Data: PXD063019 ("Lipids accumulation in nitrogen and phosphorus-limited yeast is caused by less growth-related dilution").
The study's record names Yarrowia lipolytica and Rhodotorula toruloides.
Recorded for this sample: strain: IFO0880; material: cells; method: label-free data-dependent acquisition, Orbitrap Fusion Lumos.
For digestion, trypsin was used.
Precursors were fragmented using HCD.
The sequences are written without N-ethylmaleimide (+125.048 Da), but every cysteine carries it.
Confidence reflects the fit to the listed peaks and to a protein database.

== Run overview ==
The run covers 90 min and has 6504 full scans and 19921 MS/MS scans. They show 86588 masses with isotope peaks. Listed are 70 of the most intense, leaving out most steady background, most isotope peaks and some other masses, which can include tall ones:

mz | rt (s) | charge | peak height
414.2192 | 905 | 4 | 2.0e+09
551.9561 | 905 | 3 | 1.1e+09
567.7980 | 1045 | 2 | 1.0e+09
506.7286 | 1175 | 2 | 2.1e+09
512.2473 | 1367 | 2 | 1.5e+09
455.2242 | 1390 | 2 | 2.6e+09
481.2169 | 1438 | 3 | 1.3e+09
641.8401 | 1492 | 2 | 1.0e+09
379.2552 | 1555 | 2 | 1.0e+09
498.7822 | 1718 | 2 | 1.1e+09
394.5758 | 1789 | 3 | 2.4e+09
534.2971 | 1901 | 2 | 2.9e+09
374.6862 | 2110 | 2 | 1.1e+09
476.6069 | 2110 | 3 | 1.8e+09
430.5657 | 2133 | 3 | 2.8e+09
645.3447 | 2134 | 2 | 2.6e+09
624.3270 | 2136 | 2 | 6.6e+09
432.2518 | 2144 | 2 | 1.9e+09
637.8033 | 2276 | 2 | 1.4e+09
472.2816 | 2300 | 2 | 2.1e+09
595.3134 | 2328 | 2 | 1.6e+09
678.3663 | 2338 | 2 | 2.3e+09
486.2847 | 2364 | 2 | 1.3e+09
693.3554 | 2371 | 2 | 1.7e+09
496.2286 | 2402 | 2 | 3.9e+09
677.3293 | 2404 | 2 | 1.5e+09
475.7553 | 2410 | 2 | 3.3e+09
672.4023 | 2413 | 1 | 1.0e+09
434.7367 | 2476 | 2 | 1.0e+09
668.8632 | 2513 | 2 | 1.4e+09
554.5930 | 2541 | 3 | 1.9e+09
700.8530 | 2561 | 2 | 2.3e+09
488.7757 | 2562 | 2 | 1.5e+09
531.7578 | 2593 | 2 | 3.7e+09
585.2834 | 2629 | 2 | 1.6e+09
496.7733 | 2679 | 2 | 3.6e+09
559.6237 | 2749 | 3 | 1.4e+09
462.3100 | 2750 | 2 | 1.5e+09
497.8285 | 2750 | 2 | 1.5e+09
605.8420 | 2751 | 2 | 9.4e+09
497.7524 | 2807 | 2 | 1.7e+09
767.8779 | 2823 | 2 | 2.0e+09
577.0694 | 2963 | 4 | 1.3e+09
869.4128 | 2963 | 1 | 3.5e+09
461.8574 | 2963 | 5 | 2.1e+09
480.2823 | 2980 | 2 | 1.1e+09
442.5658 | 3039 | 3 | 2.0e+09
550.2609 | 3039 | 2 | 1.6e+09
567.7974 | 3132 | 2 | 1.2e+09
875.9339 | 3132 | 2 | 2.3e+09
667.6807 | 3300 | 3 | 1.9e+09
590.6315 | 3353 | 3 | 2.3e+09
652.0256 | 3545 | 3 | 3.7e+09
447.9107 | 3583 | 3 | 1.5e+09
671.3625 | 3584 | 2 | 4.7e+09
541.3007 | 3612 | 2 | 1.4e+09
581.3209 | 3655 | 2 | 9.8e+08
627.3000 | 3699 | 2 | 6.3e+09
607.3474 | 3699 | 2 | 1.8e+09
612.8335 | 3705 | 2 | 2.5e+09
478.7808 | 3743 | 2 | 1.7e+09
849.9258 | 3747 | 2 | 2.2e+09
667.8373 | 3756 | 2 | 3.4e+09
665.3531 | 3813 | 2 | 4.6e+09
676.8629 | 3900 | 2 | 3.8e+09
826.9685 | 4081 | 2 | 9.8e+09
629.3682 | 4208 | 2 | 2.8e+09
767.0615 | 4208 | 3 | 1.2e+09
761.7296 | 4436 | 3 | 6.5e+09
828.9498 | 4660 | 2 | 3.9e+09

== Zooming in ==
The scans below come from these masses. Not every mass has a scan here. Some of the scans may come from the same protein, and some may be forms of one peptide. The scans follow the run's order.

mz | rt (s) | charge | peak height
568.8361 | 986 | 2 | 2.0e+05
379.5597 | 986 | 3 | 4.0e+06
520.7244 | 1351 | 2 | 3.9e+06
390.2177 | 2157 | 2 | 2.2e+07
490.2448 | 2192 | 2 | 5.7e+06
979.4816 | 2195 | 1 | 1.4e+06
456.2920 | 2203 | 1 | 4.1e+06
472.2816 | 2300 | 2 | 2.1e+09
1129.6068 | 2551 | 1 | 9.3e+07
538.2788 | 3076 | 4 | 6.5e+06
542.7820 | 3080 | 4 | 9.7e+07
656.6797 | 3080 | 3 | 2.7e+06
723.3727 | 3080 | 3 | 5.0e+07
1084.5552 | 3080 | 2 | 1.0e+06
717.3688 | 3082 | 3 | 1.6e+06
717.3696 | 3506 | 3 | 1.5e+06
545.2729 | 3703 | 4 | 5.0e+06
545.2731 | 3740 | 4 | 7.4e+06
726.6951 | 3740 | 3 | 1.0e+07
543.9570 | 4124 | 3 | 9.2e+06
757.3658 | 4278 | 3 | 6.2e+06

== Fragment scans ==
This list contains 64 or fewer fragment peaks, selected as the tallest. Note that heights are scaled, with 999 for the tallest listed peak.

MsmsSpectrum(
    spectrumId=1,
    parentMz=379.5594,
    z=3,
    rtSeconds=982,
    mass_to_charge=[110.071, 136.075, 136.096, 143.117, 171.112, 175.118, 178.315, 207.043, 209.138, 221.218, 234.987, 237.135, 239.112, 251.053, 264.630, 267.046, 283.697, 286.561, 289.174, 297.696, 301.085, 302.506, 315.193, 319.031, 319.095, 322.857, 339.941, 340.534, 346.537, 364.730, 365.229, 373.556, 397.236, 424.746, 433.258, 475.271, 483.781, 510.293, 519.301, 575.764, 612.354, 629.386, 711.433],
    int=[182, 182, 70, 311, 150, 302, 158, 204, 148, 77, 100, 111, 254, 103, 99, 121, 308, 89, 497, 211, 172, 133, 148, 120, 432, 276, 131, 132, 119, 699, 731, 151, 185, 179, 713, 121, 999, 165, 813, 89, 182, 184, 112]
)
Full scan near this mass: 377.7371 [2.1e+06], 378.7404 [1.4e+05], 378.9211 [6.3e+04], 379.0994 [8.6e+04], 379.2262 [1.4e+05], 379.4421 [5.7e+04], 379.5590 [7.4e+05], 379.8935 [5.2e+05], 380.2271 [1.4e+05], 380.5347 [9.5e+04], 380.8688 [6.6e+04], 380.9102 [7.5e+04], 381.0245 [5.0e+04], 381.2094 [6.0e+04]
Peaks accounted for: 175.118 is y1; 629.386 is y5; 315.193 is y5++; 364.730 is y6++; 433.258 is y7++; 289.174 is y7+++; 483.781 is y8++; 322.857 is y8+++; 519.301 is y9++; 346.537 is y9+++; 171.112 is b2; 612.354 is y5-NH3; 711.433 is y6-NH3; 424.746 is y7-NH3++; 475.271 is y8-NH3++; 510.293 is y9-H2O++; 143.117 is a2; 373.556 is precursor-H2O+++; 209.138 is int. HV-CO; 237.135 is int. HV; 239.112 is int. TH; 110.071 is immonium H
Call: VATHVANIRR (99%)

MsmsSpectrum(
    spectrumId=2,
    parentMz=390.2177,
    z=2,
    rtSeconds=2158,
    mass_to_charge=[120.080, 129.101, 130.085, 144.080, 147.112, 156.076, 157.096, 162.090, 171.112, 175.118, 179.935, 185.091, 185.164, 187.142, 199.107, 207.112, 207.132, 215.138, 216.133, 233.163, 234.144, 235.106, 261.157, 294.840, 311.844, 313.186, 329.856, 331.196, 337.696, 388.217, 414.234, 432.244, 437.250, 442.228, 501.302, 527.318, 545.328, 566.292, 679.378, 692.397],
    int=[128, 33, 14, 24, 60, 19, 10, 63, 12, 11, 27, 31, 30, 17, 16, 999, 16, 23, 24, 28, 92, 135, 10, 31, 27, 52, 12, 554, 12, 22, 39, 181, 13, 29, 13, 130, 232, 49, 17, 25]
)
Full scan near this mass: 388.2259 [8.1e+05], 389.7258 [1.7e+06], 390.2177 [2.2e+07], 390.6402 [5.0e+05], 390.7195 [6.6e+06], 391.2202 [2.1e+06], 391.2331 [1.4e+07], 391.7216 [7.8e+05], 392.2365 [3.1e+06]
Peaks accounted for: 147.112 is y1; 234.144 is y2; 331.196 is y3; 432.244 is y4; 545.328 is y5; 692.397 is y6; 235.106 is b2; 129.101 is y1-H2O; 130.085 is y1-NH3; 216.133 is y2-H2O; 313.186 is y3-H2O; 414.234 is y4-H2O; 527.318 is y5-H2O; 337.696 is y6-H2O++; 207.112 is a2; 157.096 is int. PS-CO; 171.112 is int. TP-CO; 185.091 is int. PS; 187.142 is int. LT-CO; 199.107 is int. TP; 215.138 is int. LT; 233.163 is int. FL-CO; 261.157 is int. FL; 120.080 is immonium F
Call: SFLTPSK (98%)

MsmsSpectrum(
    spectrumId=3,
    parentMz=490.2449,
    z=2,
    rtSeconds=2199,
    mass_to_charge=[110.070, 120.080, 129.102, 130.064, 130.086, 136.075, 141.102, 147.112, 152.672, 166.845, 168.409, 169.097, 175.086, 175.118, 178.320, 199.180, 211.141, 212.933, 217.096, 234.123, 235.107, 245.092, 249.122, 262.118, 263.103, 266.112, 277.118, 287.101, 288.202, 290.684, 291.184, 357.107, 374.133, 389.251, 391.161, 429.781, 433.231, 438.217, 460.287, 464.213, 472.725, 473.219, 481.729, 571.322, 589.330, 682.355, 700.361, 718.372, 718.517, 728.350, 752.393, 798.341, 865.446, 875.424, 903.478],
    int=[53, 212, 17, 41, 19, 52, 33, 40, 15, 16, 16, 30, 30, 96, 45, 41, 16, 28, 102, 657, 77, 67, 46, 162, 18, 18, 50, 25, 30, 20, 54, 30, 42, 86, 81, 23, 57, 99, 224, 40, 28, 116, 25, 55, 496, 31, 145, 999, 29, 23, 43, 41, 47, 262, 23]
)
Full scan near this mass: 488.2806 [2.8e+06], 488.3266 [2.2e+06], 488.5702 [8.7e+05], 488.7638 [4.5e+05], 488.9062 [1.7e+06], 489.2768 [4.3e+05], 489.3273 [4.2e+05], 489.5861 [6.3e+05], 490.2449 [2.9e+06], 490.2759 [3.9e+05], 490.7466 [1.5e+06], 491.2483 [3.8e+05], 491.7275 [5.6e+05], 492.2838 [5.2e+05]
Peaks accounted for: 175.118 is y1; 288.202 is y2; 389.251 is y3; 460.287 is y4; 589.330 is y5; 718.372 is y6; 865.446 is y7; 433.231 is y7++; 262.118 is b2; 391.161 is b3; 571.322 is y5-H2O; 700.361 is y6-H2O; 245.092 is b2-NH3; 374.133 is b3-NH3; 234.123 is a2; 481.729 is precursor-NH3++; 249.122 is int. FE-CO; 277.118 is int. FE; 120.080 is immonium F
Call: NFEEATLR (99%)

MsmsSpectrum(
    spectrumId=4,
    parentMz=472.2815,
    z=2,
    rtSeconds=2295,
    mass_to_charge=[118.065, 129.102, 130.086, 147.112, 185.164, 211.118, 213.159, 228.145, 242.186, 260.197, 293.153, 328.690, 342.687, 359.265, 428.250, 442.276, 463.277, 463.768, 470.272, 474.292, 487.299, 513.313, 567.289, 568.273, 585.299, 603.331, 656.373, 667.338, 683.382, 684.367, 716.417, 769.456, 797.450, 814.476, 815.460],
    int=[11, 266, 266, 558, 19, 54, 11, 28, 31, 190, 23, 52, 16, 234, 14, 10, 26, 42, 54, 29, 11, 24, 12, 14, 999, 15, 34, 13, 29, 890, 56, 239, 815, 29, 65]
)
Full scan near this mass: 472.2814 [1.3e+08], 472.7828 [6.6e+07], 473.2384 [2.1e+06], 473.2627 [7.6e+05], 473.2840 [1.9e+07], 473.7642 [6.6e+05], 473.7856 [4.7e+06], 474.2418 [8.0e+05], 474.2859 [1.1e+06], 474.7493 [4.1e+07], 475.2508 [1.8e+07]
Peaks accounted for: 147.112 is y1; 260.197 is y2; 359.265 is y3; 474.292 is y4; 603.331 is y5; 716.417 is y6; 228.145 is b2; 470.272 is b4; 585.299 is b5; 293.153 is b5++; 684.367 is b6; 342.687 is b6++; 797.450 is b7; 129.102 is y1-H2O; 130.086 is y1-NH3; 242.186 is y2-H2O; 428.250 is y7-NH3++; 211.118 is b2-NH3; 567.289 is b5-H2O; 568.273 is b5-NH3; 667.338 is b6-NH3; 442.276 is a4; 656.373 is a6; 769.456 is a7; 463.277 is precursor-H2O++; 463.768 is precursor-NH3++; 185.164 is int. VL-CO; 213.159 is int. VL
Call: ARIEDVLK (99%)

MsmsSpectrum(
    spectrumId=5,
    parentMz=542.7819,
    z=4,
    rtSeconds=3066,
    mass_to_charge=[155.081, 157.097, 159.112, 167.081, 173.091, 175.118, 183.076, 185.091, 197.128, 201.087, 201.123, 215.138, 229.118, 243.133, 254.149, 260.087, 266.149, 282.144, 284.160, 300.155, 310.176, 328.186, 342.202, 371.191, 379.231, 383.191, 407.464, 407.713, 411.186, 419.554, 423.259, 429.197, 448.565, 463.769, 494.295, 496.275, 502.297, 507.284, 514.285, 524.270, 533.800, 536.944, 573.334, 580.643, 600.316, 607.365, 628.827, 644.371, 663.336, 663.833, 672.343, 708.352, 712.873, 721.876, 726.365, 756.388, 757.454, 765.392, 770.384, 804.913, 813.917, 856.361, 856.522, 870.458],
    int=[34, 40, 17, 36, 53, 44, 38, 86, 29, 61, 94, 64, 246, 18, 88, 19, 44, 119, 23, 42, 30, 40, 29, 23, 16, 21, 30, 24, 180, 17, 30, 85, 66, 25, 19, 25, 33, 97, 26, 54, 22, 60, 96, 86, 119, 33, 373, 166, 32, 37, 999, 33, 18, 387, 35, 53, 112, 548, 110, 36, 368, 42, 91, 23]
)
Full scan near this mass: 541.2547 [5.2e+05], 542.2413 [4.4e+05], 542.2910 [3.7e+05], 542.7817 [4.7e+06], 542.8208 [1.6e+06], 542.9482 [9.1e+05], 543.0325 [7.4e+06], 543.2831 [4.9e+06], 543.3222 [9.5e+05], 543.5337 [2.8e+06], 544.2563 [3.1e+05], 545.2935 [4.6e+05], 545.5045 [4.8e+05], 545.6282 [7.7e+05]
Peaks accounted for: 175.118 is y1; 607.365 is y5; 463.769 is y7++; 507.284 is y8++; 600.316 is y10++; 628.827 is y11++; 419.554 is y11+++; 672.343 is y12++; 448.565 is y12+++; 721.876 is y13++; 765.392 is y14++; 813.917 is y15++; 870.458 is y16++; 580.643 is y16+++; 201.087 is b2; 300.155 is b3; 429.197 is b4; 726.365 is b7; 533.800 is y9-H2O++; 663.336 is y12-H2O++; 663.833 is y12-NH3++; 712.873 is y13-H2O++; 756.388 is y14-H2O++; 804.913 is y15-H2O++; 183.076 is b2-H2O; 282.144 is b3-H2O; 411.186 is b4-H2O; 524.270 is b5-H2O; 708.352 is b7-H2O; 173.091 is a2; 157.097 is int. PS-CO; 167.081 is int. PS-H2O; 185.091 is int. PS; 215.138 is int. EI-CO; 243.133 is int. EI; 260.087 is int. SGD; 266.149 is int. PSV-H2O; 284.160 is int. PSV; 342.202 is int. VEI; 371.191 is int. PSVS
Call: EAVEIPSVSGDASYRPHVVR (99%)
Likely interfering peptide: EVVLAAANIGK/2 at m/z 542.82, with 229.118 is b2; 328.186 is b3; 502.297 is y5; 573.334 is y6; 644.371 is y7; 757.454 is y8; 856.522 is y9

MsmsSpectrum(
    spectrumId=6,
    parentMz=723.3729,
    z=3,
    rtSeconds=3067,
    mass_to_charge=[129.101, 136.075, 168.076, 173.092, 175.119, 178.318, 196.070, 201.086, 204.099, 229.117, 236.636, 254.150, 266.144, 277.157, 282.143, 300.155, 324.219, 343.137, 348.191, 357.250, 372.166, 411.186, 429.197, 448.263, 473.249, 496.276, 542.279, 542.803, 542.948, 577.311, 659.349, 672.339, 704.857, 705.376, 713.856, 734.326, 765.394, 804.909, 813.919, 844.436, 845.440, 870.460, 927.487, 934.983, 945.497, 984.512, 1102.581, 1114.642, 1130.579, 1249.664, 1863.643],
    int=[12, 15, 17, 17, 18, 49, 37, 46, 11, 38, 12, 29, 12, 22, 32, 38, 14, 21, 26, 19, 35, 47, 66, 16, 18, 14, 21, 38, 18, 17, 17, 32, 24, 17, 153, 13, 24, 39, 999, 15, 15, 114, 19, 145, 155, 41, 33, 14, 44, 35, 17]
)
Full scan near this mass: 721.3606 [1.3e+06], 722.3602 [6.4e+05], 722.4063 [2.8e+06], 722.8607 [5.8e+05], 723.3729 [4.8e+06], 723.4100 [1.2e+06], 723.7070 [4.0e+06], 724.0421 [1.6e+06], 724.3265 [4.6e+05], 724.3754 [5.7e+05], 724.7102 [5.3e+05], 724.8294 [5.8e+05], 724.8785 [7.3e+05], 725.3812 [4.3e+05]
The same neutral mass as scan 5, in a different charge state and at about the same time. Shared peaks include that scan's b2, b3, b4, y1, y12++, y14++, y15++ and y16++.
Peaks accounted for: 175.119 is y1; 542.803 is y9++; 672.339 is y12++; 765.394 is y14++; 813.919 is y15++; 870.460 is y16++; 934.983 is y17++; 984.512 is y18++; 201.086 is b2; 300.155 is b3; 429.197 is b4; 542.279 is b5; 804.909 is y15-H2O++; 282.143 is b3-H2O; 411.186 is b4-H2O; 173.092 is a2; 229.117 is int. VE; 136.075 is immonium Y
Call: EAVEIPSVSGDASYRPHVVR (90%)

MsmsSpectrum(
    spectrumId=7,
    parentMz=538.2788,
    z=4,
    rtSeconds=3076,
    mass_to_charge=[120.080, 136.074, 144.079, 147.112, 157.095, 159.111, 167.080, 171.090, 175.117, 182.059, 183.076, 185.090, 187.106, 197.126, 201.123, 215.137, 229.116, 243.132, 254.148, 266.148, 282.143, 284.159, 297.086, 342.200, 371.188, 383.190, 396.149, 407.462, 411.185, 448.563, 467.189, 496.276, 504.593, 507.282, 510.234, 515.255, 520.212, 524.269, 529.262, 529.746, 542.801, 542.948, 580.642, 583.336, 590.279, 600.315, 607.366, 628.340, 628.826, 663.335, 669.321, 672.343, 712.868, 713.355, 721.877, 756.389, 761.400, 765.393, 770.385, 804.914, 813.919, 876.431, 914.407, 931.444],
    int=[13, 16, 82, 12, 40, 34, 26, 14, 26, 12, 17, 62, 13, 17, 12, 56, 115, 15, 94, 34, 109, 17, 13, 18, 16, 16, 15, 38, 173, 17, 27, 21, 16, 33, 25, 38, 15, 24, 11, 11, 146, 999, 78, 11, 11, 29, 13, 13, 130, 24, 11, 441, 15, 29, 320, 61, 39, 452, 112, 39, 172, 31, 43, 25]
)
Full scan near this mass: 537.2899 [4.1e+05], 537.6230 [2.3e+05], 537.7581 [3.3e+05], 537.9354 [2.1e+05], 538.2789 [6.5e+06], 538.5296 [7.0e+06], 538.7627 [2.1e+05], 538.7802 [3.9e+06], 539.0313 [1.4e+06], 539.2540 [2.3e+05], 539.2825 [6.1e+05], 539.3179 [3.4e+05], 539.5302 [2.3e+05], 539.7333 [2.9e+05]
Against scan 6, this peptide measures about 18.01 Da lighter. Recurring here: scan 6's y1, y9++, y12++, y14++ and y15++. Moved by the same mass: that scan's b2 to 183.076, b3 to 282.143, b4 to 411.185, b5 to 524.269.
Peaks accounted for: 175.117 is y1; 607.366 is y5; 507.282 is y8++; 542.801 is y9++; 600.315 is y10++; 628.826 is y11++; 672.343 is y12++; 448.563 is y12+++; 721.877 is y13++; 765.393 is y14++; 813.919 is y15++; 542.948 is y15+++; 580.642 is y16+++; 183.076 is b2; 282.143 is b3; 411.185 is b4; 524.269 is b5; 663.335 is y12-H2O++; 712.868 is y13-H2O++; 713.355 is y13-NH3++; 756.389 is y14-H2O++; 804.914 is y15-H2O++; 254.148 is a3; 383.190 is a4; 496.276 is a5; 157.095 is int. PS-CO; 159.111 is int. SV-CO; 167.080 is int. PS-H2O; 185.090 is int. PS; 187.106 is int. SV; 201.123 is int. VE-CO; 215.137 is int. EI-CO; 229.116 is int. VE; 243.132 is int. EI; 266.148 is int. PSV-H2O; 284.159 is int. PSV; 342.200 is int. VEI; 371.188 is int. PSVS; 136.074 is immonium Y
Call: (pyro)-EAVEIPSVSGDASYRPHVVR (75%)

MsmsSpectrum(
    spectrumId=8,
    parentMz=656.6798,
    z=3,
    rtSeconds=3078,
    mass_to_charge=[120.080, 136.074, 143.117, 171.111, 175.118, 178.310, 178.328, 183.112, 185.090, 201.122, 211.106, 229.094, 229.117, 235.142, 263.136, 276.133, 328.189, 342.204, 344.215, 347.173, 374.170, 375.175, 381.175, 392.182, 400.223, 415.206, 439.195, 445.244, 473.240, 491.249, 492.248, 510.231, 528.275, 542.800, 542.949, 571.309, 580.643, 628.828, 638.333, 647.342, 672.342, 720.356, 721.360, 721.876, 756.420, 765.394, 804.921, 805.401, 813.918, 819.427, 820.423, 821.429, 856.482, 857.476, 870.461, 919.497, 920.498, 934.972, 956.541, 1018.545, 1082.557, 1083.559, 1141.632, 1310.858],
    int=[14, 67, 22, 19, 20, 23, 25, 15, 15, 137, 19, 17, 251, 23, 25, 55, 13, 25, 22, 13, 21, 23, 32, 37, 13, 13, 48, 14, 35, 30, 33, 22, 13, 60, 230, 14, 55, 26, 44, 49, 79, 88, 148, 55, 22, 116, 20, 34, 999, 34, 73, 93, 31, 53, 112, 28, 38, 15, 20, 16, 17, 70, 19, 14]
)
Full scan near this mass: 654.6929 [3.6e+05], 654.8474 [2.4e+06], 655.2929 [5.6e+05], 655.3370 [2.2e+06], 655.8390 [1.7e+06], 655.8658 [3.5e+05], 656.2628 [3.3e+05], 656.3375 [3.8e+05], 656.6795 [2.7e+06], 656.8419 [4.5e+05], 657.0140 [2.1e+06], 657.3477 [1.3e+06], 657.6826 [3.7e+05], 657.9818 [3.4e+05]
Relative to scan 6, this peptide measures about 200.08 Da lighter. The two peak together, so the shorter may have broken off the longer in the ion source. Recurring here: scan 6's y1, y9++, y12++, y14++, y15++, y16++ and y17++. Moved by the same mass: scan 6's b4 to 229.117 (b2 here), b5 to 342.204 (b3 here).
Peaks accounted for: 175.118 is y1; 542.800 is y9++; 628.828 is y11++; 672.342 is y12++; 721.876 is y13++; 765.394 is y14++; 813.918 is y15++; 542.949 is y15+++; 870.461 is y16++; 580.643 is y16+++; 934.972 is y17++; 229.117 is b2; 342.204 is b3; 804.921 is y15-H2O++; 805.401 is y15-NH3++; 211.106 is b2-H2O; 721.360 is b14-NH3++; 201.122 is a2; 185.090 is int. PS; 136.074 is immonium Y
Call: VEIPSVSGDASYRPHVVR (99%)

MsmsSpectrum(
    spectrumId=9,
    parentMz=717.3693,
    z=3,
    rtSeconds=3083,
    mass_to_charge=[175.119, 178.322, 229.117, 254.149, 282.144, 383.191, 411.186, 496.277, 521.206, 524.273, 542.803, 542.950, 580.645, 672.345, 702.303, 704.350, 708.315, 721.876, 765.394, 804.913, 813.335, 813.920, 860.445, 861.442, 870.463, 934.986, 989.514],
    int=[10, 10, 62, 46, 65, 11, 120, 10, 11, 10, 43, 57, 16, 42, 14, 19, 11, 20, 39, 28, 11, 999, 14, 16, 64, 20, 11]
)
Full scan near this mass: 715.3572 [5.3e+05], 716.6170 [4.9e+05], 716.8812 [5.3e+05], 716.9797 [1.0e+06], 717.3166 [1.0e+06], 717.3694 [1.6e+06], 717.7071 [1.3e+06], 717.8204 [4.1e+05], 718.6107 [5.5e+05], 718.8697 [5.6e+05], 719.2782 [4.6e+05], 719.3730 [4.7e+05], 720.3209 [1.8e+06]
Peaks accounted for: 175.119 is y1; 542.803 is y9++; 672.345 is y12++; 721.876 is y13++; 765.394 is y14++; 813.920 is y15++; 870.463 is y16++; 934.986 is y17++; 282.144 is b3; 411.186 is b4; 524.273 is b5; 804.913 is y15-H2O++; 254.149 is a3; 383.191 is a4; 496.277 is a5; 229.117 is int. VE
Call: (pyro)-EAVEIPSVSGDASYRPHVVR (40%)

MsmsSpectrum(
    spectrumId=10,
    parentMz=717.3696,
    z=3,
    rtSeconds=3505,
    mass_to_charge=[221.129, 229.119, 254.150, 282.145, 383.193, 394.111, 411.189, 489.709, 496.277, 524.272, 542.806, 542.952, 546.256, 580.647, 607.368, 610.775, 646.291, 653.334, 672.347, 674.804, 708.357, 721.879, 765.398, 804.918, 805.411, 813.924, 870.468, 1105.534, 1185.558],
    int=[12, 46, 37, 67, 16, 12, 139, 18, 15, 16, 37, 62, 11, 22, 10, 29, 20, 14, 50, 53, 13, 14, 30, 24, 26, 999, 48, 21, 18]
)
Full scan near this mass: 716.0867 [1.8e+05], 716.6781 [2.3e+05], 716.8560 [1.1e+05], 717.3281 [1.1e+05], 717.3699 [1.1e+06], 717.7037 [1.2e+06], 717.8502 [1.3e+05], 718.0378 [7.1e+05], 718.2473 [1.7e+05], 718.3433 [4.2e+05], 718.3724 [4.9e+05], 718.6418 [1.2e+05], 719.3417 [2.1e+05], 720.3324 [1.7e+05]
Peaks accounted for: 607.368 is y5; 542.806 is y9++; 672.347 is y12++; 721.879 is y13++; 765.398 is y14++; 813.924 is y15++; 870.468 is y16++; 282.145 is b3; 411.189 is b4; 524.272 is b5; 708.357 is b7; 804.918 is y15-H2O++; 805.411 is y15-NH3++; 254.150 is a3; 383.193 is a4; 496.277 is a5; 229.119 is int. VE
Call: (pyro)-EAVEIPSVSGDASYRPHVVR (40%)

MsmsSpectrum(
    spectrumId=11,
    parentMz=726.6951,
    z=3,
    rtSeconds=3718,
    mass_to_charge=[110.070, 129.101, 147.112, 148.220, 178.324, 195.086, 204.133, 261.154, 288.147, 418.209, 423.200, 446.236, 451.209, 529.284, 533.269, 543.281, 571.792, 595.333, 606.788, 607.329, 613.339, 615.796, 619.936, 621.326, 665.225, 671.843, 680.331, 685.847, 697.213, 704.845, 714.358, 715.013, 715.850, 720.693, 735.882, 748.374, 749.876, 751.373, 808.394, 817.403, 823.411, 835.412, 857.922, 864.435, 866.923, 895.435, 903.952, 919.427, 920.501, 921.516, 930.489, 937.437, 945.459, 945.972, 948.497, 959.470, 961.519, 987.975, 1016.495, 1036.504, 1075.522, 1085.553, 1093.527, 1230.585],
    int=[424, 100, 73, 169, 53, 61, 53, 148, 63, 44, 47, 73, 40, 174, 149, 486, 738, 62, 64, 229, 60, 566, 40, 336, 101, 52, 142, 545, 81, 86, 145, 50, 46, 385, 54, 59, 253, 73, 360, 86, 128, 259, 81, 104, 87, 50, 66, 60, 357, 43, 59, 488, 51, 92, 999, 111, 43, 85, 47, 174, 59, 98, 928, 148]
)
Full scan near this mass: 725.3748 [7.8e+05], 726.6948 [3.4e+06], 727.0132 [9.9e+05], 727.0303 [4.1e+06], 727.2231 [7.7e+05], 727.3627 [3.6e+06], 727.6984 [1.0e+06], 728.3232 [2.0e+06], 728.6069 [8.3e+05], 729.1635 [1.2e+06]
Peaks accounted for: 147.112 is y1; 204.133 is y2; 261.154 is y3; 446.236 is y5; 533.269 is y6; 680.331 is y7; 751.373 is y8; 808.394 is y9; 937.437 is y10; 1036.504 is y11; 1093.527 is y12; 1230.585 is y13; 615.796 is y13++; 715.850 is y15++; 864.435 is y18++; 945.972 is y19++; 288.147 is b2; 451.209 is b3; 748.374 is b6; 835.412 is b7; 418.209 is b7++; 948.497 is b8; 1085.553 is b9; 543.281 is b9++; 571.792 is b10++; 621.326 is b11++; 685.847 is b12++; 714.358 is b13++; 749.876 is b14++; 823.411 is b15++; 866.923 is b16++; 895.435 is b17++; 959.470 is b18++; 987.975 is b19++; 1016.495 is b20++; 129.101 is y1-H2O; 919.427 is y10-H2O; 1075.522 is y12-H2O; 606.788 is y13-H2O++; 817.403 is b7-H2O; 930.489 is b8-H2O; 857.922 is b16-H2O++; 920.501 is a8; 720.693 is precursor-H2O+++; 195.086 is int. HG; 423.200 is int. HGVE; 110.070 is immonium H
Call: MRYPSLSIHGVEGAFSGQGGK (99%)

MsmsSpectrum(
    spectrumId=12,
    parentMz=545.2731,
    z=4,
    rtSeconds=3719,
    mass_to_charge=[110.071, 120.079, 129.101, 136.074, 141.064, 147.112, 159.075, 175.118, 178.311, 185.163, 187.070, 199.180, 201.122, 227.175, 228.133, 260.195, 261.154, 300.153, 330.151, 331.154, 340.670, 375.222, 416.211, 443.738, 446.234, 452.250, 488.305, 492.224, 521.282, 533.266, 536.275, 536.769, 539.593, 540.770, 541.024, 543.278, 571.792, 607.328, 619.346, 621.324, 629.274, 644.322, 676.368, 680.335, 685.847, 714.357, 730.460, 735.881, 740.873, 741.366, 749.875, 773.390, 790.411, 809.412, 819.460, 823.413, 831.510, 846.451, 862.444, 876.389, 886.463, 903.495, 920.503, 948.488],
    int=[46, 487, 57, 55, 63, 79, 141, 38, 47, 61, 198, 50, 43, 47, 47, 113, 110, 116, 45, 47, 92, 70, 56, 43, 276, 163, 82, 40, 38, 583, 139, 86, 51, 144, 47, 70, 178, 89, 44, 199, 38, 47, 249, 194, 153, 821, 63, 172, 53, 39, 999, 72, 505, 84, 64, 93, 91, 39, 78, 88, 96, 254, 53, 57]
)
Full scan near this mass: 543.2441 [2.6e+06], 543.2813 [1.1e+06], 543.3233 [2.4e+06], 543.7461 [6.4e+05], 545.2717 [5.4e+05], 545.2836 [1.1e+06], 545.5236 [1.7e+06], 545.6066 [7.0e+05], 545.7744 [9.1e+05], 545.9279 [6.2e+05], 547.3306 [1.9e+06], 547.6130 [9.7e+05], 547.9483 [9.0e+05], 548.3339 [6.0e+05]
Same neutral mass as scan 11, in a different charge state and at about the same time. Recurring here: scan 11's b13++, b14++, b15++, y1, y3, y5, y6 and y7.
Peaks accounted for: 147.112 is y1; 261.154 is y3; 446.234 is y5; 533.266 is y6; 680.335 is y7; 340.670 is y7++; 948.488 is b8; 543.278 is b9++; 571.792 is b10++; 621.324 is b11++; 685.847 is b12++; 714.357 is b13++; 749.875 is b14++; 823.413 is b15++; 129.101 is y1-H2O; 740.873 is b14-H2O++; 741.366 is b14-NH3++; 920.503 is a8; 540.770 is precursor-H2O++++; 541.024 is precursor-NH3++++; 159.075 is int. EG-CO; 187.070 is int. EG; 201.122 is int. SL; 110.071 is immonium H; 120.079 is immonium F; 136.074 is immonium Y
Call: MRYPSLSIHGVEGAFSGQGGK (99%)

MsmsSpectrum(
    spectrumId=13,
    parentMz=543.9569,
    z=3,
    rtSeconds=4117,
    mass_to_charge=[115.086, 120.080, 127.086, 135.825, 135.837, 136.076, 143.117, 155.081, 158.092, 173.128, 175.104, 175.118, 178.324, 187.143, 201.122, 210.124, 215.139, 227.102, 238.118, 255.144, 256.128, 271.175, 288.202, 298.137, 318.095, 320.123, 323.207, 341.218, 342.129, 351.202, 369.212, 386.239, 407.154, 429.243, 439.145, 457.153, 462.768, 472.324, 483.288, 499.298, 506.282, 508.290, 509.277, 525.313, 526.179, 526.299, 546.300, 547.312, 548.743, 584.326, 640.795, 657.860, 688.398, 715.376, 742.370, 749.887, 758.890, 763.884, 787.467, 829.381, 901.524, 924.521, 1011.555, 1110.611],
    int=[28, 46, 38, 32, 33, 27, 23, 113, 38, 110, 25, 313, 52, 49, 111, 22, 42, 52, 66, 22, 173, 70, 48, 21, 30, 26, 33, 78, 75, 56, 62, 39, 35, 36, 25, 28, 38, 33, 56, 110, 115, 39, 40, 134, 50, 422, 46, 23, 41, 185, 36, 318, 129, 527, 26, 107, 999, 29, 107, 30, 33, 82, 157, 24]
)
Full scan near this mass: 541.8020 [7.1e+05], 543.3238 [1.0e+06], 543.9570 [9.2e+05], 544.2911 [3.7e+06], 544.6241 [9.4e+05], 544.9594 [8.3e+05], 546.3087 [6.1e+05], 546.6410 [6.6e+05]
Peaks accounted for: 175.118 is y1; 288.202 is y2; 472.324 is y4; 688.398 is y6; 787.467 is y7; 924.521 is y8; 462.768 is y8++; 1011.555 is y9; 506.282 is y9++; 584.326 is y11++; 657.860 is y12++; 715.376 is y13++; 758.890 is y14++; 201.122 is b2; 158.092 is y1-NH3; 271.175 is y2-NH3; 749.887 is y14-H2O++; 298.137 is b3-H2O; 173.128 is a2; 320.123 is int. DFG; 407.154 is int. SDFG; 120.080 is immonium F
Call: ISDFGVSHVSEALLR (99%)

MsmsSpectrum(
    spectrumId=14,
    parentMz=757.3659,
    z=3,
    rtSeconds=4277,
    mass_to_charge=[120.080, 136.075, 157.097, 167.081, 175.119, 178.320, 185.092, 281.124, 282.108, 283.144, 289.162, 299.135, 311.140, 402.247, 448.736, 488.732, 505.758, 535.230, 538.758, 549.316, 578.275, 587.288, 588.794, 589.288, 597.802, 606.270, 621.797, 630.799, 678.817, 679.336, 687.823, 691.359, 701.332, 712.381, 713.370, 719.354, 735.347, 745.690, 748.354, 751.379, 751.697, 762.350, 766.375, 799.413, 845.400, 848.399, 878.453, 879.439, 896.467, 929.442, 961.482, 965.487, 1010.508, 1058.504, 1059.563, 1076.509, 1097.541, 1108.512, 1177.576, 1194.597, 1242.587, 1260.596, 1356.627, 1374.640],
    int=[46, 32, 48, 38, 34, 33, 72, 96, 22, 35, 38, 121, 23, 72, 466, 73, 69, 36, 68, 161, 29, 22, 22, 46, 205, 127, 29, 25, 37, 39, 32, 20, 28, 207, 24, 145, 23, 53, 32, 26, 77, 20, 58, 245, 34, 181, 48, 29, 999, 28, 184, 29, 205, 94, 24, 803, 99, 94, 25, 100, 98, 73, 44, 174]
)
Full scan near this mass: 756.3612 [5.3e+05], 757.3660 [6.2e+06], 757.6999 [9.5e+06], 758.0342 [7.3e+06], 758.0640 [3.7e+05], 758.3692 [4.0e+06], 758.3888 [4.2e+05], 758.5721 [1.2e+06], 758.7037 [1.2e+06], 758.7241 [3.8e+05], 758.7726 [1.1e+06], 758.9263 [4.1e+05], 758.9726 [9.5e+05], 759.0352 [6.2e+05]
Peaks accounted for: 175.119 is y1; 289.162 is y2; 402.247 is y3; 549.316 is y4; 712.381 is y5; 799.413 is y6; 896.467 is y7; 448.736 is y7++; 1010.508 is y8; 505.758 is y8++; 1097.541 is y9; 1194.597 is y10; 597.802 is y10++; 311.140 is b2; 535.230 is b4; 606.270 is b5; 719.354 is b6; 848.399 is b7; 961.482 is b8; 1076.509 is b9; 538.758 is b9++; 587.288 is b10++; 1260.596 is b11; 630.799 is b11++; 1374.640 is b12; 687.823 is b12++; 878.453 is y7-H2O; 879.439 is y7-NH3; 1177.576 is y10-NH3; 588.794 is y10-H2O++; 589.288 is y10-NH3++; 1058.504 is b9-H2O; 578.275 is b10-H2O++; 1242.587 is b11-H2O; 621.797 is b11-H2O++; 1356.627 is b12-H2O; 678.817 is b12-H2O++; 283.144 is a2; 691.359 is a6; 751.697 is precursor-NH3+++; 157.097 is int. PS-CO; 167.081 is int. PS-H2O; 185.092 is int. PS; 281.124 is int. PSN-H2O; 299.135 is int. PSN; 120.080 is immonium F; 136.075 is immonium Y
Call: FYSHAIELDPSNPSYFLNR (99%)

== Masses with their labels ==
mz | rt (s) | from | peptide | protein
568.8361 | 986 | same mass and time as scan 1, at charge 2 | VATHVANIRR | BY PROTMAP: gi|472580993|gb|EMS18754.1| DnaJ family protein [Rhodosporidium toruloides NP11] gi|647402719|emb|CDR48934.1| RHTO0S21e01970g1_1 [Rhodosporidium toruloides] (A0A0K3CNS8)
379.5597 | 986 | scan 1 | VATHVANIRR | BY PROTMAP: gi|472580993|gb|EMS18754.1| DnaJ family protein [Rhodosporidium toruloides NP11] gi|647402719|emb|CDR48934.1| RHTO0S21e01970g1_1 [Rhodosporidium toruloides] (A0A0K3CNS8)
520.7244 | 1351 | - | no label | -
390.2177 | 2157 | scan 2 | SFLTPSK | Replication factor C subunit 5 (A0A2T0AAD0)
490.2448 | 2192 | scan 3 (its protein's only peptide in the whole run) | NFEEATLR | protein-tyrosine-phosphatase (A0A2T0A857) (rests on one peptide)
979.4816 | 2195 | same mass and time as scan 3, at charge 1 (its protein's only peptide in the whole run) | NFEEATLR | protein-tyrosine-phosphatase (A0A2T0A857) (rests on one peptide)
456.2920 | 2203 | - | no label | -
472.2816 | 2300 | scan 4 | ARIEDVLK | Acyl carrier protein (A0A061B1B7)
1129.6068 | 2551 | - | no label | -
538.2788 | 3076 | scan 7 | (pyro)-EAVEIPSVSGDASYRPHVVR (uncertain) | Peptidase M20 dimerisation domain-containing protein (A0A2T0A026), if the peptide is right
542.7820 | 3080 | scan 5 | EAVEIPSVSGDASYRPHVVR | Peptidase M20 dimerisation domain-containing protein (A0A2T0A026)
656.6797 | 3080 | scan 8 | VEIPSVSGDASYRPHVVR | Peptidase M20 dimerisation domain-containing protein (A0A2T0A026)
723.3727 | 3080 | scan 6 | EAVEIPSVSGDASYRPHVVR | Peptidase M20 dimerisation domain-containing protein (A0A2T0A026)
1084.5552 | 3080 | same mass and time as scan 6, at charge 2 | EAVEIPSVSGDASYRPHVVR | Peptidase M20 dimerisation domain-containing protein (A0A2T0A026)
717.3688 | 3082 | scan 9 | (pyro)-EAVEIPSVSGDASYRPHVVR (only a guess) | Peptidase M20 dimerisation domain-containing protein (A0A2T0A026), if the peptide is right
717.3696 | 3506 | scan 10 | (pyro)-EAVEIPSVSGDASYRPHVVR (only a guess) | Peptidase M20 dimerisation domain-containing protein (A0A2T0A026), if the peptide is right
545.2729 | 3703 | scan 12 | MRYPSLSIHGVEGAFSGQGGK | Peptidase M20 dimerisation domain-containing protein (A0A2T0A026)
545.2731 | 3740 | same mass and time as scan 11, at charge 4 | MRYPSLSIHGVEGAFSGQGGK | Peptidase M20 dimerisation domain-containing protein (A0A2T0A026)
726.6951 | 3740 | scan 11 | MRYPSLSIHGVEGAFSGQGGK | Peptidase M20 dimerisation domain-containing protein (A0A2T0A026)
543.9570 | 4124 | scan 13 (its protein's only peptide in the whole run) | ISDFGVSHVSEALLR | Putative Ser/Thr protein kinase (A0A0K3C8K2) (rests on one peptide)
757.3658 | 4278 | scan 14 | FYSHAIELDPSNPSYFLNR | BY PROTMAP: gi|472580993|gb|EMS18754.1| DnaJ family protein [Rhodosporidium toruloides NP11] gi|647402719|emb|CDR48934.1| RHTO0S21e01970g1_1 [Rhodosporidium toruloides] (A0A0K3CNS8)

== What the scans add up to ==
- Scans 1 and 14: 2 peptides of BY PROTMAP: gi|472580993|gb|EMS18754.1| DnaJ family protein [Rhodosporidium toruloides NP11] gi|647402719|emb|CDR48934.1| RHTO0S21e01970g1_1 [Rhodosporidium toruloides] (FGENESH: predicted gene_9.33, A0A0K3CNS8). These scans cover residues 135-153 and 229-238 of its 611 residues.
- Scans 5, 6, 8, 11 and 12: 3 peptides of Peptidase M20 dimerisation domain-containing protein (AAT19DRAFT_10210, A0A2T0A026). These scans cover residues 23-42 and 309-329 of its 477 residues. Scans 7, 9 and 10 may belong here too.